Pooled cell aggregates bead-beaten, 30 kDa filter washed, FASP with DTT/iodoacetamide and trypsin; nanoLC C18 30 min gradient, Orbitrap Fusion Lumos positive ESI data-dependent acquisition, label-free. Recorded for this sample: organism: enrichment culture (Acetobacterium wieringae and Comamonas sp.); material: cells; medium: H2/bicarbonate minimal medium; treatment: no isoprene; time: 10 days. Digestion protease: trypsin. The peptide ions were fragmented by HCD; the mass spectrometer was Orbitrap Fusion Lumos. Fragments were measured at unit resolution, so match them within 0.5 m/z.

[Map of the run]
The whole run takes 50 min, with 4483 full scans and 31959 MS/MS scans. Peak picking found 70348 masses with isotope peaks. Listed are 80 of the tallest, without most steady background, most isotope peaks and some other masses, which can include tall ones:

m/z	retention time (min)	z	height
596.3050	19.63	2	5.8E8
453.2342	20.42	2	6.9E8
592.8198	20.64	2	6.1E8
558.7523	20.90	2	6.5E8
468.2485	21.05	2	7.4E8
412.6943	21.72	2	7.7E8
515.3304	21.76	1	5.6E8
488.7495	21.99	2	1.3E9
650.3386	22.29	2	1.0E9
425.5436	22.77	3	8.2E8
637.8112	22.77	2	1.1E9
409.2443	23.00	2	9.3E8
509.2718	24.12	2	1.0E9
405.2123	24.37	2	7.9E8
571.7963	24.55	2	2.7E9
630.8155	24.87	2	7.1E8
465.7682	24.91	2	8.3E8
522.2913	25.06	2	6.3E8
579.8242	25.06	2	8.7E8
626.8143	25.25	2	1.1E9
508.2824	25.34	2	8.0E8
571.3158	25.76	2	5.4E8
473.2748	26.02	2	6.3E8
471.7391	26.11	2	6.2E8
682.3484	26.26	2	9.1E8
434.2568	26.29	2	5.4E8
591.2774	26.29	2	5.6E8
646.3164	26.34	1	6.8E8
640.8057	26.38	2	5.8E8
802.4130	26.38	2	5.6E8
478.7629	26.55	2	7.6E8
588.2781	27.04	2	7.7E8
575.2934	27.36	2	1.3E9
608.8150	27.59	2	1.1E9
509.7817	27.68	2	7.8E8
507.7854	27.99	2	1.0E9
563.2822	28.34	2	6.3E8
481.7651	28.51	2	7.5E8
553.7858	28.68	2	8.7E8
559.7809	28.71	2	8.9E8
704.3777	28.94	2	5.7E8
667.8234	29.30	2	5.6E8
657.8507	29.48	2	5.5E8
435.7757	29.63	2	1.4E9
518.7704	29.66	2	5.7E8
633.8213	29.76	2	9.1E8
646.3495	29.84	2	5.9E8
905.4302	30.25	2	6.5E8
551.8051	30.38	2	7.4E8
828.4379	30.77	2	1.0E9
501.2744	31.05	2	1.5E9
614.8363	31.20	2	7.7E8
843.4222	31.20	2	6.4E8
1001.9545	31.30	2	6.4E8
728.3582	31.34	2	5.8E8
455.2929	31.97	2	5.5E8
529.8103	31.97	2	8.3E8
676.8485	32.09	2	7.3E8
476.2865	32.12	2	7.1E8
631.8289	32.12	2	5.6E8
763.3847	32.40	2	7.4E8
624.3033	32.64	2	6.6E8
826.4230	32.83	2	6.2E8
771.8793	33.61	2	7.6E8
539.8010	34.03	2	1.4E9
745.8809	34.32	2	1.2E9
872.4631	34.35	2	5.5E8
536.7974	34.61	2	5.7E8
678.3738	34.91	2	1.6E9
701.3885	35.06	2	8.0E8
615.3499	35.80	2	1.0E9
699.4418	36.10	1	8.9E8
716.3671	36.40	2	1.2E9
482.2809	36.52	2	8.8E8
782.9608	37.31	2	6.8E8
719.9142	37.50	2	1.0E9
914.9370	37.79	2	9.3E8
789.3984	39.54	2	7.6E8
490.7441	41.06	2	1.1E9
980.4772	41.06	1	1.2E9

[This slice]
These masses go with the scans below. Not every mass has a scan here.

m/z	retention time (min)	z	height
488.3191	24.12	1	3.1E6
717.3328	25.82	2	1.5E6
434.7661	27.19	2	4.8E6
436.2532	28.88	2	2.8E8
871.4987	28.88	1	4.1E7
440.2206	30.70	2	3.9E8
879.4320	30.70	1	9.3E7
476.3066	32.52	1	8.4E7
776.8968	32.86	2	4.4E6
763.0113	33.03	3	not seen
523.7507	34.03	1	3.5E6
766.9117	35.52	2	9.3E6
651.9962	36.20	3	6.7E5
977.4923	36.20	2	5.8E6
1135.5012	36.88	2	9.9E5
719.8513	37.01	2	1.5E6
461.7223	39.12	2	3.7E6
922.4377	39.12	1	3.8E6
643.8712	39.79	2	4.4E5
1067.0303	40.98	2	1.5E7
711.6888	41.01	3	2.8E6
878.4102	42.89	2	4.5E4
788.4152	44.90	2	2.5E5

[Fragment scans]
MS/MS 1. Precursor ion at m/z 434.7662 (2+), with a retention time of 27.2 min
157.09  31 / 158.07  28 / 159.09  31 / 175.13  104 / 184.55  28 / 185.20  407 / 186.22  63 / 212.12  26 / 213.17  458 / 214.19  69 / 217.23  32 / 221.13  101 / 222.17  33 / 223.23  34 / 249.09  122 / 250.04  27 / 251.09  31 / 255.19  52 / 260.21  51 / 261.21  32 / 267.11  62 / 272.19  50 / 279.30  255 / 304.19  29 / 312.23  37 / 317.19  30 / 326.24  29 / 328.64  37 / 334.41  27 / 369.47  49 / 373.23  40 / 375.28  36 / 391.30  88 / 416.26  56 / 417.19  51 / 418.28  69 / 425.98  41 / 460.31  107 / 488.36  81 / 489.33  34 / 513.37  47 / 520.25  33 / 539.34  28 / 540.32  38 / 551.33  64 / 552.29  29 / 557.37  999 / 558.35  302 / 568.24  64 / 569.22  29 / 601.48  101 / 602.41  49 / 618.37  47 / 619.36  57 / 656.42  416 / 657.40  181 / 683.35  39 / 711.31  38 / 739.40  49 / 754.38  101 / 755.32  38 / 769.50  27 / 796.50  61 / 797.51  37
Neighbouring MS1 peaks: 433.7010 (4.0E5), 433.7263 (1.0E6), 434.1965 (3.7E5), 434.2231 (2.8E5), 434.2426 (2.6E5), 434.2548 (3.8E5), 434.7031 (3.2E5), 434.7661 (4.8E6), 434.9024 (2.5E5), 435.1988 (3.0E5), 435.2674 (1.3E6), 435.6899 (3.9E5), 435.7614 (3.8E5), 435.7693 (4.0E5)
What each peak is:
y(1): 175.13
a(2): 185.20
b(2): 213.17
y(2)-NH3: 255.19
y(2): 272.19
y(5) 2+: 279.30
b(3): 312.23
y(3): 373.23
b(4)-H2O: 391.30
y(4): 460.31
y(5)-H2O: 539.34
y(5)-NH3: 540.32
y(5): 557.37
y(5) M+1: 558.35
y(6): 656.42
y(6) M+1: 657.40
y(7): 769.50
Proposed sequence: VIVPSTPR, high, 99%

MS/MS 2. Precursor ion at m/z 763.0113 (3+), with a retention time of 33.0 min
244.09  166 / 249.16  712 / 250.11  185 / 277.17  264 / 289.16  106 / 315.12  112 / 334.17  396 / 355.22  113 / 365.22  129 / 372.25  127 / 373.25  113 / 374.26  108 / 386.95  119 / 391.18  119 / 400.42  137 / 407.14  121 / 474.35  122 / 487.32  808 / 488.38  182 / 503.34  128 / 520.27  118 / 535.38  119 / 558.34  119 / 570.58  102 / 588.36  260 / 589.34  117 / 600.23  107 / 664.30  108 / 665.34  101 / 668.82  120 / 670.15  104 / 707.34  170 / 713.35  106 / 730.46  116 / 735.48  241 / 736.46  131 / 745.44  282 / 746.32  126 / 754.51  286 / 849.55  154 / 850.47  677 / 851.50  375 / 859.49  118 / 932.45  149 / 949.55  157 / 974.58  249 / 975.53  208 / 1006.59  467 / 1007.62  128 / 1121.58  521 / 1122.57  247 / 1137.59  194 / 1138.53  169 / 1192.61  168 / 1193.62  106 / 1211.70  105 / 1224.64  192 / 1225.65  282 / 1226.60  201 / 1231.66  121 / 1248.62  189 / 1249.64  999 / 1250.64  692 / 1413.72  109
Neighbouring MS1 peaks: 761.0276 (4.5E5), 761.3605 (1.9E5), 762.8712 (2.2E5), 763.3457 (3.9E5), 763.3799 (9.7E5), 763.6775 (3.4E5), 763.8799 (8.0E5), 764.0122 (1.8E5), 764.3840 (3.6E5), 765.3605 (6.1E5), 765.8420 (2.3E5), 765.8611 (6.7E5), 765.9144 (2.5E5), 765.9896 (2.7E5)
What each peak is:
b(3): 391.18
y(4): 474.35
b(5)-NH3: 558.34
y(6)-NH3: 713.35
y(6): 730.46
y(12) 2+: 735.48
y(7): 859.49
b(9): 932.45
y(8): 974.58
y(18) 2+: 1006.59
y(9): 1137.59
y(9) M+1: 1138.53
y(10): 1224.64
Proposed sequence: QFDPSATANMSYDEQQDVLK, high, 99%

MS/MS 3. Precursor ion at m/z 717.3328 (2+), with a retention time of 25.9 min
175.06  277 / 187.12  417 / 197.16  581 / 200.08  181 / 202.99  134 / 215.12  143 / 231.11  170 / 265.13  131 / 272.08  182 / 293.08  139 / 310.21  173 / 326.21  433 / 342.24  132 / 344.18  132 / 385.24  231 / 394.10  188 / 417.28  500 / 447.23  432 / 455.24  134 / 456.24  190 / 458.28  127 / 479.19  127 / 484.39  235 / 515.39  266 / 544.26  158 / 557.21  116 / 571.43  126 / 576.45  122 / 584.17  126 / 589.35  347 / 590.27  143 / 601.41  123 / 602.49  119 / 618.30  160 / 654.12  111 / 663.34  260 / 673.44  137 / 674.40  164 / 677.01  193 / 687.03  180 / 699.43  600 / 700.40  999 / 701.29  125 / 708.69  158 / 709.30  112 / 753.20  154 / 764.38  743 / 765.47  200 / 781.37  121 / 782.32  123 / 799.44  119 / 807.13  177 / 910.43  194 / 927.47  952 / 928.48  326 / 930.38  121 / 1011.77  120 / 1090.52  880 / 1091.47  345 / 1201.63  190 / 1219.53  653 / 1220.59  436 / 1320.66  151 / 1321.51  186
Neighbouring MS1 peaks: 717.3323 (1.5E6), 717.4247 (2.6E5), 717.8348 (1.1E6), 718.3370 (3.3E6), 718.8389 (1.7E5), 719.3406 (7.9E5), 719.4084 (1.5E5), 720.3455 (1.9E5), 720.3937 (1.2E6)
What each peak is:
a(2): 187.12
b(2)-H2O: 197.16
b(2): 215.12
y(2): 310.21
b(3)-H2O: 326.21
b(3): 344.18
y(3): 447.23
a(4): 479.19
y(4): 576.45
y(5): 663.34
y(6): 764.38
y(6) M+1: 765.47
y(7)-NH3: 910.43
y(7): 927.47
y(7) M+1: 928.48
y(8): 1090.52
y(8) M+1: 1091.47
y(9): 1219.53
y(9) M+1: 1220.59
y(10): 1320.66
Proposed sequence: LTEYYTSEHYK, high, 99%

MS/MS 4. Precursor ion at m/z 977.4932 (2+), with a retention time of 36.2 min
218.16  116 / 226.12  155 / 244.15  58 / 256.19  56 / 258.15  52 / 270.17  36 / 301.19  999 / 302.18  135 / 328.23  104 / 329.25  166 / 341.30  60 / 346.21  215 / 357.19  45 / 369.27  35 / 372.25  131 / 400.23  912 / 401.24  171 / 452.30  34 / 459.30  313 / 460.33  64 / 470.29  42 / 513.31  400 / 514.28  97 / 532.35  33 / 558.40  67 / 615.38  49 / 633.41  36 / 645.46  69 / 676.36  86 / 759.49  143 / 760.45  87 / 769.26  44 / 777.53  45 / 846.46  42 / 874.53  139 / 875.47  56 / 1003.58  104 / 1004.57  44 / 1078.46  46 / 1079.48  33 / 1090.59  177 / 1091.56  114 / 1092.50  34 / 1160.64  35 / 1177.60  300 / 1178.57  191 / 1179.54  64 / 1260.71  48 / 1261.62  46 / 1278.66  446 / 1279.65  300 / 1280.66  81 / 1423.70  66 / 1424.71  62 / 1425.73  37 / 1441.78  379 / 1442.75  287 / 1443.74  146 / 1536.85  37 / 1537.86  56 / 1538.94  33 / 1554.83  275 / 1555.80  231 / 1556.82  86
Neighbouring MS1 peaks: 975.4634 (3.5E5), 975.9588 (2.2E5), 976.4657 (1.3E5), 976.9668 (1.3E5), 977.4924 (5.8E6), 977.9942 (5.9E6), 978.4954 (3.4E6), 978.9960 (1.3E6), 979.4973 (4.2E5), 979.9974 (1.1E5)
What each peak is:
y(2): 218.16
b(2)-H2O: 226.12
b(2): 244.15
b(3): 301.19
y(3)-H2O: 328.23
y(3)-NH3: 329.25
y(3): 346.21
a(4): 372.25
b(4): 400.23
b(4) M+1: 401.24
y(4): 459.30
y(4) M+1: 460.33
b(5): 513.31
b(5) M+1: 514.28
y(5): 558.40
y(6): 645.46
b(6): 676.36
y(7) or b(7)-H2O: 759.49
b(7): 777.53
b(8)-H2O: 846.46
y(8): 874.53
y(8) M+1: 875.47
y(9): 1003.58
y(9) M+1: 1004.57
y(10): 1090.59
y(10) M+1: 1091.56
y(11)-NH3: 1160.64
y(11): 1177.60
y(11) M+1: 1178.57
y(12)-H2O: 1260.71
y(12): 1278.66
y(12) M+1: 1279.65
y(13)-H2O: 1423.70
y(13): 1441.78
y(13) M+1: 1442.75
y(14)-H2O: 1536.85
y(14)-NH3: 1537.86
y(14)-NH3 M+1: 1538.94
y(14): 1554.83
y(14) M+1: 1555.80
Proposed sequence: [Carbamyl]-TVGVLYTSSEDNSVIQAK, fairly high, 90%

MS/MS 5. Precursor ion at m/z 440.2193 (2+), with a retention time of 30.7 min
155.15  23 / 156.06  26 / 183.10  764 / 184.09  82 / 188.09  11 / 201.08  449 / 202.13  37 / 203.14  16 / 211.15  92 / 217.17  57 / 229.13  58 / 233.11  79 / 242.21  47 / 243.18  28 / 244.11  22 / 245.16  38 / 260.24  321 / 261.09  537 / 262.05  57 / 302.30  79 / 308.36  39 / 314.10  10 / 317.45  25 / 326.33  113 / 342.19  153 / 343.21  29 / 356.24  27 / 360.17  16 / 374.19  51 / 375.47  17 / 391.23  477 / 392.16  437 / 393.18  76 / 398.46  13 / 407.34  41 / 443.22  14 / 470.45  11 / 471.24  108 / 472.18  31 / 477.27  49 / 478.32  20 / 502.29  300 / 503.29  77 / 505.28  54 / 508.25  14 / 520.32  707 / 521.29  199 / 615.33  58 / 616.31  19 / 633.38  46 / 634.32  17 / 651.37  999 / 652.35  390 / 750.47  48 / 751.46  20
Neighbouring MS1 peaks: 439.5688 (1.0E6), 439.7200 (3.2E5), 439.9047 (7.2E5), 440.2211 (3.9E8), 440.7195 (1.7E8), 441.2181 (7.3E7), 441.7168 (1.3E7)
What each peak is:
a(2): 201.08
b(2)-H2O: 211.15
b(2): 229.13
y(2)-H2O: 242.21
y(2): 260.24
y(4) 2+: 261.09
y(5) 2+: 326.33
b(3)-H2O: 342.19
b(3): 360.17
y(3)-NH3: 374.19
y(3): 391.23
b(4)-H2O: 471.24
b(4)-H2O M+1: 472.18
y(4): 520.32
y(4) M+1: 521.29
y(5)-H2O: 633.38
y(5): 651.37
y(5) M+1: 652.35
y(6): 750.47
y(6) M+1: 751.46
Proposed sequence: EVMEMLK, fairly high, 90%

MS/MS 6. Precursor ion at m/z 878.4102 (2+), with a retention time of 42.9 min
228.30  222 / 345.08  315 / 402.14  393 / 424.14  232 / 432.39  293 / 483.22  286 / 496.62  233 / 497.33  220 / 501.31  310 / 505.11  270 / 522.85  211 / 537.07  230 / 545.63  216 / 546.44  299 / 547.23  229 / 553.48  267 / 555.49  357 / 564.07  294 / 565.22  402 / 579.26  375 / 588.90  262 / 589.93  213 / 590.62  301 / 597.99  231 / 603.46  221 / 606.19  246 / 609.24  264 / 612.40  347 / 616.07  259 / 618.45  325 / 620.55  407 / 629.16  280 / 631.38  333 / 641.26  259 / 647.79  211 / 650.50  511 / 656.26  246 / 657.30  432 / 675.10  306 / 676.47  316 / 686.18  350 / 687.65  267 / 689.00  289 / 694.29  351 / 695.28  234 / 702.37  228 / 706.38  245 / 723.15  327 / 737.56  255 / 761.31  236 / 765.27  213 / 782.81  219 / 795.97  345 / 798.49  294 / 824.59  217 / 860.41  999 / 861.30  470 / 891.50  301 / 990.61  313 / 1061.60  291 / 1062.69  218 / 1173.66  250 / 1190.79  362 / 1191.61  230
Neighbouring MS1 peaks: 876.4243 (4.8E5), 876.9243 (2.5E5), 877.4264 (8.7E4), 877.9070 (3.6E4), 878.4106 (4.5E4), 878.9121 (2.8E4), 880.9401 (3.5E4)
What each peak is: none
Proposed sequence: no peptide assigned

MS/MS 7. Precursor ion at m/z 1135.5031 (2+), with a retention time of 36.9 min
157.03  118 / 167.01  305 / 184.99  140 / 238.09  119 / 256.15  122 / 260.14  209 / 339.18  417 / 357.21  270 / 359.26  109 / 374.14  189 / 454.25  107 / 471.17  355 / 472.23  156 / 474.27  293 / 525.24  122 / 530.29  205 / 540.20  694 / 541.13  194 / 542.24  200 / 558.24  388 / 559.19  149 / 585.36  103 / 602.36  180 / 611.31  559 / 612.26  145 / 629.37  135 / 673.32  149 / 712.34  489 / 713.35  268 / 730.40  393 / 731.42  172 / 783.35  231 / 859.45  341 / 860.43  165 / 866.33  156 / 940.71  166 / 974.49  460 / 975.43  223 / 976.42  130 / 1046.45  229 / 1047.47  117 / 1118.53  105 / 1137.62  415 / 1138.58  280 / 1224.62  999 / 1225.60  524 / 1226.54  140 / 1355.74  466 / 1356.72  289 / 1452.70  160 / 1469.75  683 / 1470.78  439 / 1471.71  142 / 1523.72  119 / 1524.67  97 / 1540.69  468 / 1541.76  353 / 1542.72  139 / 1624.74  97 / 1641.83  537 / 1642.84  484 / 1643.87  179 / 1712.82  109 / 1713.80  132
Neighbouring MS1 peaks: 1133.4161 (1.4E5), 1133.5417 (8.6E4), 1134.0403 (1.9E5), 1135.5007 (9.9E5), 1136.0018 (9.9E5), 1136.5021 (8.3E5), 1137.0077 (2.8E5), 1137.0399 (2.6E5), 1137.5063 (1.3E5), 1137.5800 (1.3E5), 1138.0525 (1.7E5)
Compared with scan 2, the neutral mass is about 17.02 Da lighter. The peaks in common include that scan's y(4), y(6), y(7), y(8), y(9) and y(10). Shifted by that mass: scan 2's b(3) to 374.14.
What each peak is:
y(2): 260.14
b(3)-NH3: 357.21
y(3): 359.26
b(3): 374.14
b(4)-NH3: 454.25
b(4): 471.17
y(4): 474.27
a(5): 530.29
b(5)-H2O: 540.20
b(5): 558.24
b(5) M+1: 559.19
y(5)-NH3: 585.36
y(5): 602.36
b(6)-H2O: 611.31
b(6): 629.37
b(7)-H2O: 712.34
y(6): 730.40
y(6) M+1: 731.42
b(8)-H2O: 783.35
y(7): 859.45
y(7) M+1: 860.43
y(8): 974.49
y(8) M+1: 975.43
b(10): 1046.45
b(10) M+1: 1047.47
y(9): 1137.62
y(9) M+1: 1138.58
y(10): 1224.62
y(10) M+1: 1225.60
y(11): 1355.74
y(11) M+1: 1356.72
y(12)-NH3: 1452.70
y(12): 1469.75
y(12) M+1: 1470.78
y(13)-NH3: 1523.72
y(13)-NH3 M+1: 1524.67
y(13): 1540.69
y(13) M+1: 1541.76
y(14)-NH3: 1624.74
y(14): 1641.83
y(14) M+1: 1642.84
y(15): 1712.82
y(15) M+1: 1713.80
Proposed sequence: [Gln->pyro-Glu]-QFDPSATANMSYDEQQDVLK, high, 99%

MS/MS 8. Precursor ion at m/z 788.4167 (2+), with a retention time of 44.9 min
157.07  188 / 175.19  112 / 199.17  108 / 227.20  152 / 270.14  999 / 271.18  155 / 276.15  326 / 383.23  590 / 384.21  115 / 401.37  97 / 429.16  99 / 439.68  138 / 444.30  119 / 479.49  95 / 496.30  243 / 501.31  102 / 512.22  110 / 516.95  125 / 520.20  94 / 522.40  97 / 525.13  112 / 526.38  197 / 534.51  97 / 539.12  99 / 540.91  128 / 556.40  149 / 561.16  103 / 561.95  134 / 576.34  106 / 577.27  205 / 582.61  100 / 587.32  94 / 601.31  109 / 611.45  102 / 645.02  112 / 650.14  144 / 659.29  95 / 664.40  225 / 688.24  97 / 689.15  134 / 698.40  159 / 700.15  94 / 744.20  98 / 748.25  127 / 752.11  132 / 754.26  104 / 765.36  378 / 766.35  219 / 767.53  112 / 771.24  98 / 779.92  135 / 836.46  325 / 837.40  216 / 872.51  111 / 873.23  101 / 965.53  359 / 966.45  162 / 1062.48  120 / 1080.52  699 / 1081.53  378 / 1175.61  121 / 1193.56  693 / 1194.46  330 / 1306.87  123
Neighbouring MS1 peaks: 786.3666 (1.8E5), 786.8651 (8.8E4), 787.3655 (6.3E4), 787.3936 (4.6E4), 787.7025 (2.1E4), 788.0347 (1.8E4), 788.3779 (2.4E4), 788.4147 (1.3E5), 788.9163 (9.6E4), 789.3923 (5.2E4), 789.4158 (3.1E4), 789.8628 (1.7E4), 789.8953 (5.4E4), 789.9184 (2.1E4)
What each peak is:
b(1): 157.07
y(1): 175.19
b(2): 270.14
y(2): 276.15
b(3): 383.23
b(3) M+1: 384.21
b(4): 496.30
y(10) 2+: 540.91
y(5): 577.27
b(5): 611.45
y(6): 664.40
y(7): 765.36
y(7) M+1: 766.35
y(8): 836.46
y(8) M+1: 837.40
y(9): 965.53
y(9) M+1: 966.45
y(10)-H2O: 1062.48
y(10): 1080.52
y(10) M+1: 1081.53
y(11): 1193.56
y(11) M+1: 1194.46
Proposed sequence: [Carbamyl]-ILILDEATSSVDTR, low, 45%; alternatively [Carbamyl]-LLILDEATSSVDTR, low, 45%

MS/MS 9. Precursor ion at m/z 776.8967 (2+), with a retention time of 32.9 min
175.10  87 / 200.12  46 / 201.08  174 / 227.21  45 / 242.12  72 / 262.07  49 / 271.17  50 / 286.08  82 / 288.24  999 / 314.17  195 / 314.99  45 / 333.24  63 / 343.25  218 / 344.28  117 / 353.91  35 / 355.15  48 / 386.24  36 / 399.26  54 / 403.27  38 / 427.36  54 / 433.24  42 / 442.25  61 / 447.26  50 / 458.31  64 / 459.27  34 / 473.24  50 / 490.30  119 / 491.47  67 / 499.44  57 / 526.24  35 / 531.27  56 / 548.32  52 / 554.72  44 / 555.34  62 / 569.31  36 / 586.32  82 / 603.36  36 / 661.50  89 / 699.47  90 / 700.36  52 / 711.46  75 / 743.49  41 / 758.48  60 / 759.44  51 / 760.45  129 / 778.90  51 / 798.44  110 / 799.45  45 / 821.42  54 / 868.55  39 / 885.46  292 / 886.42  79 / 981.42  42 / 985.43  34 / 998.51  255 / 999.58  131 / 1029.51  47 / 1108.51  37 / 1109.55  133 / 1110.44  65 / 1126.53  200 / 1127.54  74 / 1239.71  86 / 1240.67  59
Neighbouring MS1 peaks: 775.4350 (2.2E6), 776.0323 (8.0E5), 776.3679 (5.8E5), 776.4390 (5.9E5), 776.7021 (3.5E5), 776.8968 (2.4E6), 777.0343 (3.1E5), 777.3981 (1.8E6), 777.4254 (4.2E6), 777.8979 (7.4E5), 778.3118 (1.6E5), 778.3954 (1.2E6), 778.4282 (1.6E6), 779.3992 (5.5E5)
What each peak is:
b(2): 201.08
a(3): 286.08
b(3): 314.17
y(3): 333.24
a(4): 399.26
b(4): 427.36
y(4): 447.26
y(5)-NH3: 531.27
y(5): 548.32
b(5): 555.34
y(6): 711.46
y(7): 798.44
y(7) M+1: 799.45
y(8): 885.46
y(8) M+1: 886.42
y(9)-NH3: 981.42
y(9): 998.51
y(9) M+1: 999.58
y(10)-H2O: 1108.51
y(10)-NH3: 1109.55
y(10)-NH3 M+1: 1110.44
y(10): 1126.53
y(10) M+1: 1127.54
y(11): 1239.71
y(11) M+1: 1240.67
Proposed sequence: AEIIQLSSYTNGEK, high, 99%

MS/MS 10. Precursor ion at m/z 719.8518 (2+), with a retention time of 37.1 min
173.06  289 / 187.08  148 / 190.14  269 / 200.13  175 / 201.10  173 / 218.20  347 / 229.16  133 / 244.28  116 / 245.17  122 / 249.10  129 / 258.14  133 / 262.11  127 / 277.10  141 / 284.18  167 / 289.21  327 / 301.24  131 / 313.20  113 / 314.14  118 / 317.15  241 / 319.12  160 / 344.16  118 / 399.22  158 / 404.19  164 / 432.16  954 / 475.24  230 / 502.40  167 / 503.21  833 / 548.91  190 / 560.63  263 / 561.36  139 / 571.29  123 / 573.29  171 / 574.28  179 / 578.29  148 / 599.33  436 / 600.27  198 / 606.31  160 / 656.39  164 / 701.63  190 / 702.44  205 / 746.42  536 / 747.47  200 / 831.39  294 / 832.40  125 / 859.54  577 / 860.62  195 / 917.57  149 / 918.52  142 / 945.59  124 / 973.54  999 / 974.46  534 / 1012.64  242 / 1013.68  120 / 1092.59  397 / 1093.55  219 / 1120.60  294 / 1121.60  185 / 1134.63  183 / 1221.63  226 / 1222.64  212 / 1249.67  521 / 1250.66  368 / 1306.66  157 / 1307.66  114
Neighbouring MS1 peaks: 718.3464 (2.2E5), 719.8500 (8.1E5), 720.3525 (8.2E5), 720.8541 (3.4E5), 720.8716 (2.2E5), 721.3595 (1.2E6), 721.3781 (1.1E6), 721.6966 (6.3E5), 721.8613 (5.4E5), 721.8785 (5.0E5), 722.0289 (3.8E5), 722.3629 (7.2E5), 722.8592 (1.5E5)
What each peak is:
y(2)-NH3: 173.06
y(2): 190.14
y(3): 319.12
b(3): 399.22
a(5): 571.29
b(5): 599.33
b(5) M+1: 600.27
b(6): 746.42
b(6) M+1: 747.47
b(7): 859.54
b(7) M+1: 860.62
a(8): 945.59
b(8): 973.54
b(8) M+1: 974.46
b(9): 1120.60
b(9) M+1: 1121.60
a(10): 1221.63
b(10): 1249.67
b(10) M+1: 1250.66
b(11): 1306.66
b(11) M+1: 1307.66
Proposed sequence: RLEAEFLNFEGN, high, 98%

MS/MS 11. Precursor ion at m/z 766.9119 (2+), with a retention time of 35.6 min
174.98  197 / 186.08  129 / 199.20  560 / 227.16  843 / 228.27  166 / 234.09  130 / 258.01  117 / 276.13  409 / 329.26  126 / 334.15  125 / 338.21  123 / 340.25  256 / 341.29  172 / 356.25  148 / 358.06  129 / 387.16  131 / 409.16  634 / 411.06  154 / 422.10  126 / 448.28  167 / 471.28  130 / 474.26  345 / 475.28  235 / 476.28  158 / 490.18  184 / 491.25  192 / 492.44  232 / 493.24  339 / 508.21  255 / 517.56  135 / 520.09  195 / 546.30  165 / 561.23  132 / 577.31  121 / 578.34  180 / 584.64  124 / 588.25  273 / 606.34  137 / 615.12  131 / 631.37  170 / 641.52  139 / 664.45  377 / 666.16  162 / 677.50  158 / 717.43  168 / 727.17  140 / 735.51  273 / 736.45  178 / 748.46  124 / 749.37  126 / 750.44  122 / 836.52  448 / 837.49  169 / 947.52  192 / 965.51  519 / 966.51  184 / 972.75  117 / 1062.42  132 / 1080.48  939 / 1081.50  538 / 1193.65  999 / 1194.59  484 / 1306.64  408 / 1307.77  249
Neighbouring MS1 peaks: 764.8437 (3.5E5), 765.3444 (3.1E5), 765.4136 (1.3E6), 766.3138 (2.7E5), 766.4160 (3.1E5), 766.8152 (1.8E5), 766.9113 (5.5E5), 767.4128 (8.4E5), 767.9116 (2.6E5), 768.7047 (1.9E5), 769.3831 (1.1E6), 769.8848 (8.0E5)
What each peak is:
y(1): 174.98
a(2): 199.20
b(2): 227.16
y(2): 276.13
b(3): 340.25
y(4): 490.18
y(5): 577.31
y(6): 664.45
y(8): 836.52
y(8) M+1: 837.49
y(9): 965.51
y(9) M+1: 966.51
y(10)-H2O: 1062.42
y(10): 1080.48
y(10) M+1: 1081.50
y(11): 1193.65
y(11) M+1: 1194.59
y(12): 1306.64
y(12) M+1: 1307.77
Proposed sequence: ILILDEATSSVDTR, fairly high, 90%; alternatively LLILDEATSSVDTR, very low, 5%

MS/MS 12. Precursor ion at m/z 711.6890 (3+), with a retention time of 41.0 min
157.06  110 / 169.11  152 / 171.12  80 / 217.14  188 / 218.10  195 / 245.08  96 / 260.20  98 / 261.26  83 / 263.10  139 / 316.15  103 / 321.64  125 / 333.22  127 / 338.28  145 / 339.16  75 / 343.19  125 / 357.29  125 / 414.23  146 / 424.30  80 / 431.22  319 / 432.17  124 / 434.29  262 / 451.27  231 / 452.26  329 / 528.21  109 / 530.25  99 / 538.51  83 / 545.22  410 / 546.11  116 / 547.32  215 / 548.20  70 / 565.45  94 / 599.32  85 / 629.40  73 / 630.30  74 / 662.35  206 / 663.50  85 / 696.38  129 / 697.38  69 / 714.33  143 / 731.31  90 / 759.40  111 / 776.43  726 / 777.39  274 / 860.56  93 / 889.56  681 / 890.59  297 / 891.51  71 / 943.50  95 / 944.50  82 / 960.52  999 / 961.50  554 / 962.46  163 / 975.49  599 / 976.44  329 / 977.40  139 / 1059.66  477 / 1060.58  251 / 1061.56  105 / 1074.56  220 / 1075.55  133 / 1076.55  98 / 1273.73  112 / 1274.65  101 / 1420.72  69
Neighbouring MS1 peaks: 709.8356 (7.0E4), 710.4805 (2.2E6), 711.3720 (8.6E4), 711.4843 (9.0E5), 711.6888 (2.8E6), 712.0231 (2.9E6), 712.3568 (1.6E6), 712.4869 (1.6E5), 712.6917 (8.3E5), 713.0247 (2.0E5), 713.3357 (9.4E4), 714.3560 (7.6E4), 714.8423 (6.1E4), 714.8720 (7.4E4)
What each peak is:
a(2): 217.14
y(2): 218.10
b(2): 245.08
b(3) or y(3)-NH3: 316.15
y(3): 333.22
b(4): 431.22
b(4) M+1: 432.17
y(4): 434.29
b(5)-NH3: 528.21
y(10) 2+ or y(5)-NH3: 530.25
b(5): 545.22
b(5) M+1: 546.11
y(5): 547.32
y(5) M+1: 548.20
y(6): 662.35
y(6) M+1: 663.50
b(7)-NH3: 696.38
b(7)-NH3 M+1: 697.38
y(7)-NH3: 759.40
y(7): 776.43
y(7) M+1: 777.39
b(8): 860.56
y(8): 889.56
y(8) M+1: 890.59
y(9)-NH3: 943.50
y(9): 960.52
y(9) M+1: 961.50
b(9): 975.49
b(9) M+1: 976.44
y(10): 1059.66
y(10) M+1: 1060.58
b(10): 1074.56
b(10) M+1: 1075.55
y(12): 1273.73
y(12) M+1: 1274.65
y(13): 1420.72
Proposed sequence: LMADNPAFDVVAINDLTDAK, high, 99%

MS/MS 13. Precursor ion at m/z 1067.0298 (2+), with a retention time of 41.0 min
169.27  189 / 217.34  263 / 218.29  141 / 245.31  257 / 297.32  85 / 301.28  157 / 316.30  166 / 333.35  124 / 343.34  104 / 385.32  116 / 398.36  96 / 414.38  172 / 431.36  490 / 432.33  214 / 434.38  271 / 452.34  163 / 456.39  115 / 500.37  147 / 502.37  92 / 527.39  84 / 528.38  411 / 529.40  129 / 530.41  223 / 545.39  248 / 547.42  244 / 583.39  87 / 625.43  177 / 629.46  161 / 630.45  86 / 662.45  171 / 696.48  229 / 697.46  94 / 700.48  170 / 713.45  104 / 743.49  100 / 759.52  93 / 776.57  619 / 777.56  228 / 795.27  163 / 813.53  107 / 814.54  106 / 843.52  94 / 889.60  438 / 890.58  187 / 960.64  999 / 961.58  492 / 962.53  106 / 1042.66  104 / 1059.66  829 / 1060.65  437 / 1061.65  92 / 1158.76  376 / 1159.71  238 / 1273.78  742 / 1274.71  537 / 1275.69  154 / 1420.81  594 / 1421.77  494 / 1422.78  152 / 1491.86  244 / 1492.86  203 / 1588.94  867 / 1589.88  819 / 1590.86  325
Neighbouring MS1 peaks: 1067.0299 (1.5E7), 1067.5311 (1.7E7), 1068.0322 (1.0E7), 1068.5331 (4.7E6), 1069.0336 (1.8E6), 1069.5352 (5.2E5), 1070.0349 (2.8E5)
The same neutral mass as scan 12, in a different charge state and at about the same time. The peaks in common include scan 12's y(5), y(6), y(7), y(8), y(9), y(10), y(12) and y(13).
What each peak is:
a(2): 217.34
y(2): 218.29
b(2): 245.31
b(3): 316.30
y(3): 333.35
b(4): 431.36
y(4): 434.38
b(5)-H2O: 527.39
b(5)-NH3: 528.38
y(5)-NH3 or y(10) 2+: 530.41
b(5): 545.39
y(5): 547.42
b(6)-NH3: 625.43
y(6): 662.45
b(7)-NH3: 696.48
b(7)-NH3 M+1: 697.46
b(7): 713.45
y(7)-NH3: 759.52
y(7): 776.57
y(7) M+1: 777.56
y(15) 2+: 795.27
b(8)-NH3: 843.52
y(8): 889.60
y(8) M+1: 890.58
y(9): 960.64
y(9) M+1: 961.58
y(10)-NH3: 1042.66
y(10): 1059.66
y(10) M+1: 1060.65
y(11): 1158.76
y(11) M+1: 1159.71
y(12): 1273.78
y(12) M+1: 1274.71
y(13): 1420.81
y(13) M+1: 1421.77
y(14): 1491.86
y(14) M+1: 1492.86
y(15): 1588.94
y(15) M+1: 1589.88
Proposed sequence: LMADNPAFDVVAINDLTDAK, high, 99%

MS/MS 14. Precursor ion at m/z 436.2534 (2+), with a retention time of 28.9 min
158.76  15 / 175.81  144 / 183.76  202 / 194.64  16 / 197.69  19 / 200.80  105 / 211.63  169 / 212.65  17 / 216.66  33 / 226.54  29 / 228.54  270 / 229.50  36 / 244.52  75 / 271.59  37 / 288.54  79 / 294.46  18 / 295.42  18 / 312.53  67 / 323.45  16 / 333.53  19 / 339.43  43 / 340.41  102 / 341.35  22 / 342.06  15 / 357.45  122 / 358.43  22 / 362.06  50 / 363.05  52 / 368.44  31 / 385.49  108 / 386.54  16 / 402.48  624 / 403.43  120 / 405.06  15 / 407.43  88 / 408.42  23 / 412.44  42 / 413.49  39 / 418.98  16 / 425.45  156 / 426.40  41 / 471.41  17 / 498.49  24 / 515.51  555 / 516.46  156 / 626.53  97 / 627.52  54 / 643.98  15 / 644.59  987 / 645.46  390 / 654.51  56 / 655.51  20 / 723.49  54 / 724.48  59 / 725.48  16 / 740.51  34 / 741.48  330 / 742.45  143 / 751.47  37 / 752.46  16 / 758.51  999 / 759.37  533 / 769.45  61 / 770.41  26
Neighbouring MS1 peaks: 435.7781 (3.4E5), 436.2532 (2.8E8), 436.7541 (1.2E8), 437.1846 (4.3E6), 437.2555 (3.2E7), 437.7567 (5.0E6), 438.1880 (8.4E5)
What each peak is:
b(2): 228.54
y(2): 288.54
b(3)-H2O: 339.43
b(3)-NH3: 340.41
b(3): 357.45
b(3) M+1: 358.43
y(3)-NH3: 385.49
y(3)-NH3 M+1: 386.54
y(3): 402.48
y(3) M+1: 403.43
y(4)-NH3: 498.49
y(4): 515.51
y(4) M+1: 516.46
y(5)-H2O: 626.53
y(5): 644.59
y(5) M+1: 645.46
y(6): 758.51
y(6) M+1: 759.37
Proposed sequence: LNEINLR, fairly high, 85%; alternatively something else, very low, 15%

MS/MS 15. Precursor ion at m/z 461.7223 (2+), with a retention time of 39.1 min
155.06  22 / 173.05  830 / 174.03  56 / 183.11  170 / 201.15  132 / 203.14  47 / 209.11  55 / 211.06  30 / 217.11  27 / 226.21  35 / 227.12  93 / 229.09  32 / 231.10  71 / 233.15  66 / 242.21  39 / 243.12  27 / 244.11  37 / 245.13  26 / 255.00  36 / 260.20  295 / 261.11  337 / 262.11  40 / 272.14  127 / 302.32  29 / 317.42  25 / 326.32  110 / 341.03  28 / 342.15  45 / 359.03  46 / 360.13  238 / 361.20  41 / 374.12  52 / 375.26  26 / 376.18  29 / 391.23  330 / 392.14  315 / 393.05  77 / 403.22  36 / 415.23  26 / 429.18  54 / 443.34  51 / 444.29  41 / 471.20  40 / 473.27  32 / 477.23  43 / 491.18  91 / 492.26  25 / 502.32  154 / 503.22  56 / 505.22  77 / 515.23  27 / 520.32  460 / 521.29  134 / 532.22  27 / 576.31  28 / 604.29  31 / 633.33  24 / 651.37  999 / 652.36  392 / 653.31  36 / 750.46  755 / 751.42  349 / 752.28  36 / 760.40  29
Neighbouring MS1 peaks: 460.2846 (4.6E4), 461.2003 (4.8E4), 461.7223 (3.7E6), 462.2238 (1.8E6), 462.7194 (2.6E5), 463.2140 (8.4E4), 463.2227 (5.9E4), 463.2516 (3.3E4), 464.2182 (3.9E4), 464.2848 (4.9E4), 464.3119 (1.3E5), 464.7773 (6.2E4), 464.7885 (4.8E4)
Compared with scan 5, the neutral mass is about 43.01 Da heavier. Recurring here: scan 5's y(2), y(3), y(4), y(4) 2+, y(5), y(5) 2+ and y(6). Shifted by that mass: scan 5's b(2) to 272.14, b(3) to 403.22.
What each peak is:
b(1): 173.05
y(2)-H2O: 242.21
a(2): 244.11
y(2): 260.20
y(4) 2+: 261.11
b(2): 272.14
y(5) 2+: 326.32
y(3): 391.23
b(3): 403.22
y(4)-H2O: 502.32
y(4): 520.32
y(4) M+1: 521.29
b(4): 532.22
y(5)-H2O: 633.33
y(5): 651.37
y(5) M+1: 652.36
y(6): 750.46
y(6) M+1: 751.42
Proposed sequence: [Carbamyl]-EVMEMLK, fairly high, 90%

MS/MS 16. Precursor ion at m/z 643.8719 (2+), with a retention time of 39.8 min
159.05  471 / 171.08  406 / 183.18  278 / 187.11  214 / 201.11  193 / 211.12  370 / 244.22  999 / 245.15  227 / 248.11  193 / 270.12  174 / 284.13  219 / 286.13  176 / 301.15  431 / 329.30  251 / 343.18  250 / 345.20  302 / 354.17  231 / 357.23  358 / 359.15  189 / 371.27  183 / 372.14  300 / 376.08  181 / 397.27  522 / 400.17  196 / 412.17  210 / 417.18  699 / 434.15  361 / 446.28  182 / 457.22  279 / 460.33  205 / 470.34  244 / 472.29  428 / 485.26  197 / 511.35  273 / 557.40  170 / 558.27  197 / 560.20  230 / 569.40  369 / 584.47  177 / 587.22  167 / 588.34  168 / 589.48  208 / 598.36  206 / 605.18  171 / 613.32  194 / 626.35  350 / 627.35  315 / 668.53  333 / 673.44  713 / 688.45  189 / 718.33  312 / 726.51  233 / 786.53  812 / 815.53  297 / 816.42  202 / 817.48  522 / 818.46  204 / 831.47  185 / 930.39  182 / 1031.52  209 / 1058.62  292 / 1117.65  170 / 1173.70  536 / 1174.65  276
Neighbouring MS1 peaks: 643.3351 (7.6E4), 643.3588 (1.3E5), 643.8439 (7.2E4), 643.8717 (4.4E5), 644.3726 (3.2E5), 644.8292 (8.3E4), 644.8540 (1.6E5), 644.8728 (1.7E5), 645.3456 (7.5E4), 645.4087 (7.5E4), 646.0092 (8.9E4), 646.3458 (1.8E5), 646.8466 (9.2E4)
What each peak is:
b(2): 171.08
y(2): 244.22
b(4): 343.18
y(3): 357.23
y(4): 470.34
b(5): 472.29
y(5): 569.40
y(6): 668.53
b(7): 718.33
y(7): 815.53
y(7) M+1: 816.42
b(8): 817.48
b(8) M+1: 818.46
b(9): 930.39
y(11): 1173.70
y(11) M+1: 1174.65
Proposed sequence: LGGDEFVVLLPK, high, 99%

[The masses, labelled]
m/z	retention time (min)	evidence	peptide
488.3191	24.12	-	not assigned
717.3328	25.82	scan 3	LTEYYTSEHYK
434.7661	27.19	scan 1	VIVPSTPR
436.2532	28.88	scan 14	LNEINLR
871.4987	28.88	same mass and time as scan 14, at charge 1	LNEINLR
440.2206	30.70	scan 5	EVMEMLK
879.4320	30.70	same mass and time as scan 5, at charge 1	EVMEMLK
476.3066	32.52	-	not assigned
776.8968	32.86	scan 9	AEIIQLSSYTNGEK
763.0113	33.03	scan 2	QFDPSATANMSYDEQQDVLK
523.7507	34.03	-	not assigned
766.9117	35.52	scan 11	ILILDEATSSVDTR
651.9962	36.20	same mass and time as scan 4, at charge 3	[Carbamyl]-TVGVLYTSSEDNSVIQAK
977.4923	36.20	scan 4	[Carbamyl]-TVGVLYTSSEDNSVIQAK
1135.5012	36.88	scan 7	[Gln->pyro-Glu]-QFDPSATANMSYDEQQDVLK
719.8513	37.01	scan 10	RLEAEFLNFEGN
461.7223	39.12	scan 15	[Carbamyl]-EVMEMLK
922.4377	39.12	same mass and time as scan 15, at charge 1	[Carbamyl]-EVMEMLK
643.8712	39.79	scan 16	LGGDEFVVLLPK
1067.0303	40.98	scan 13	LMADNPAFDVVAINDLTDAK
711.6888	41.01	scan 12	LMADNPAFDVVAINDLTDAK
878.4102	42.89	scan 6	not assigned
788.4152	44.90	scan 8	[Carbamyl]-ILILDEATSSVDTR (I or L uncertain)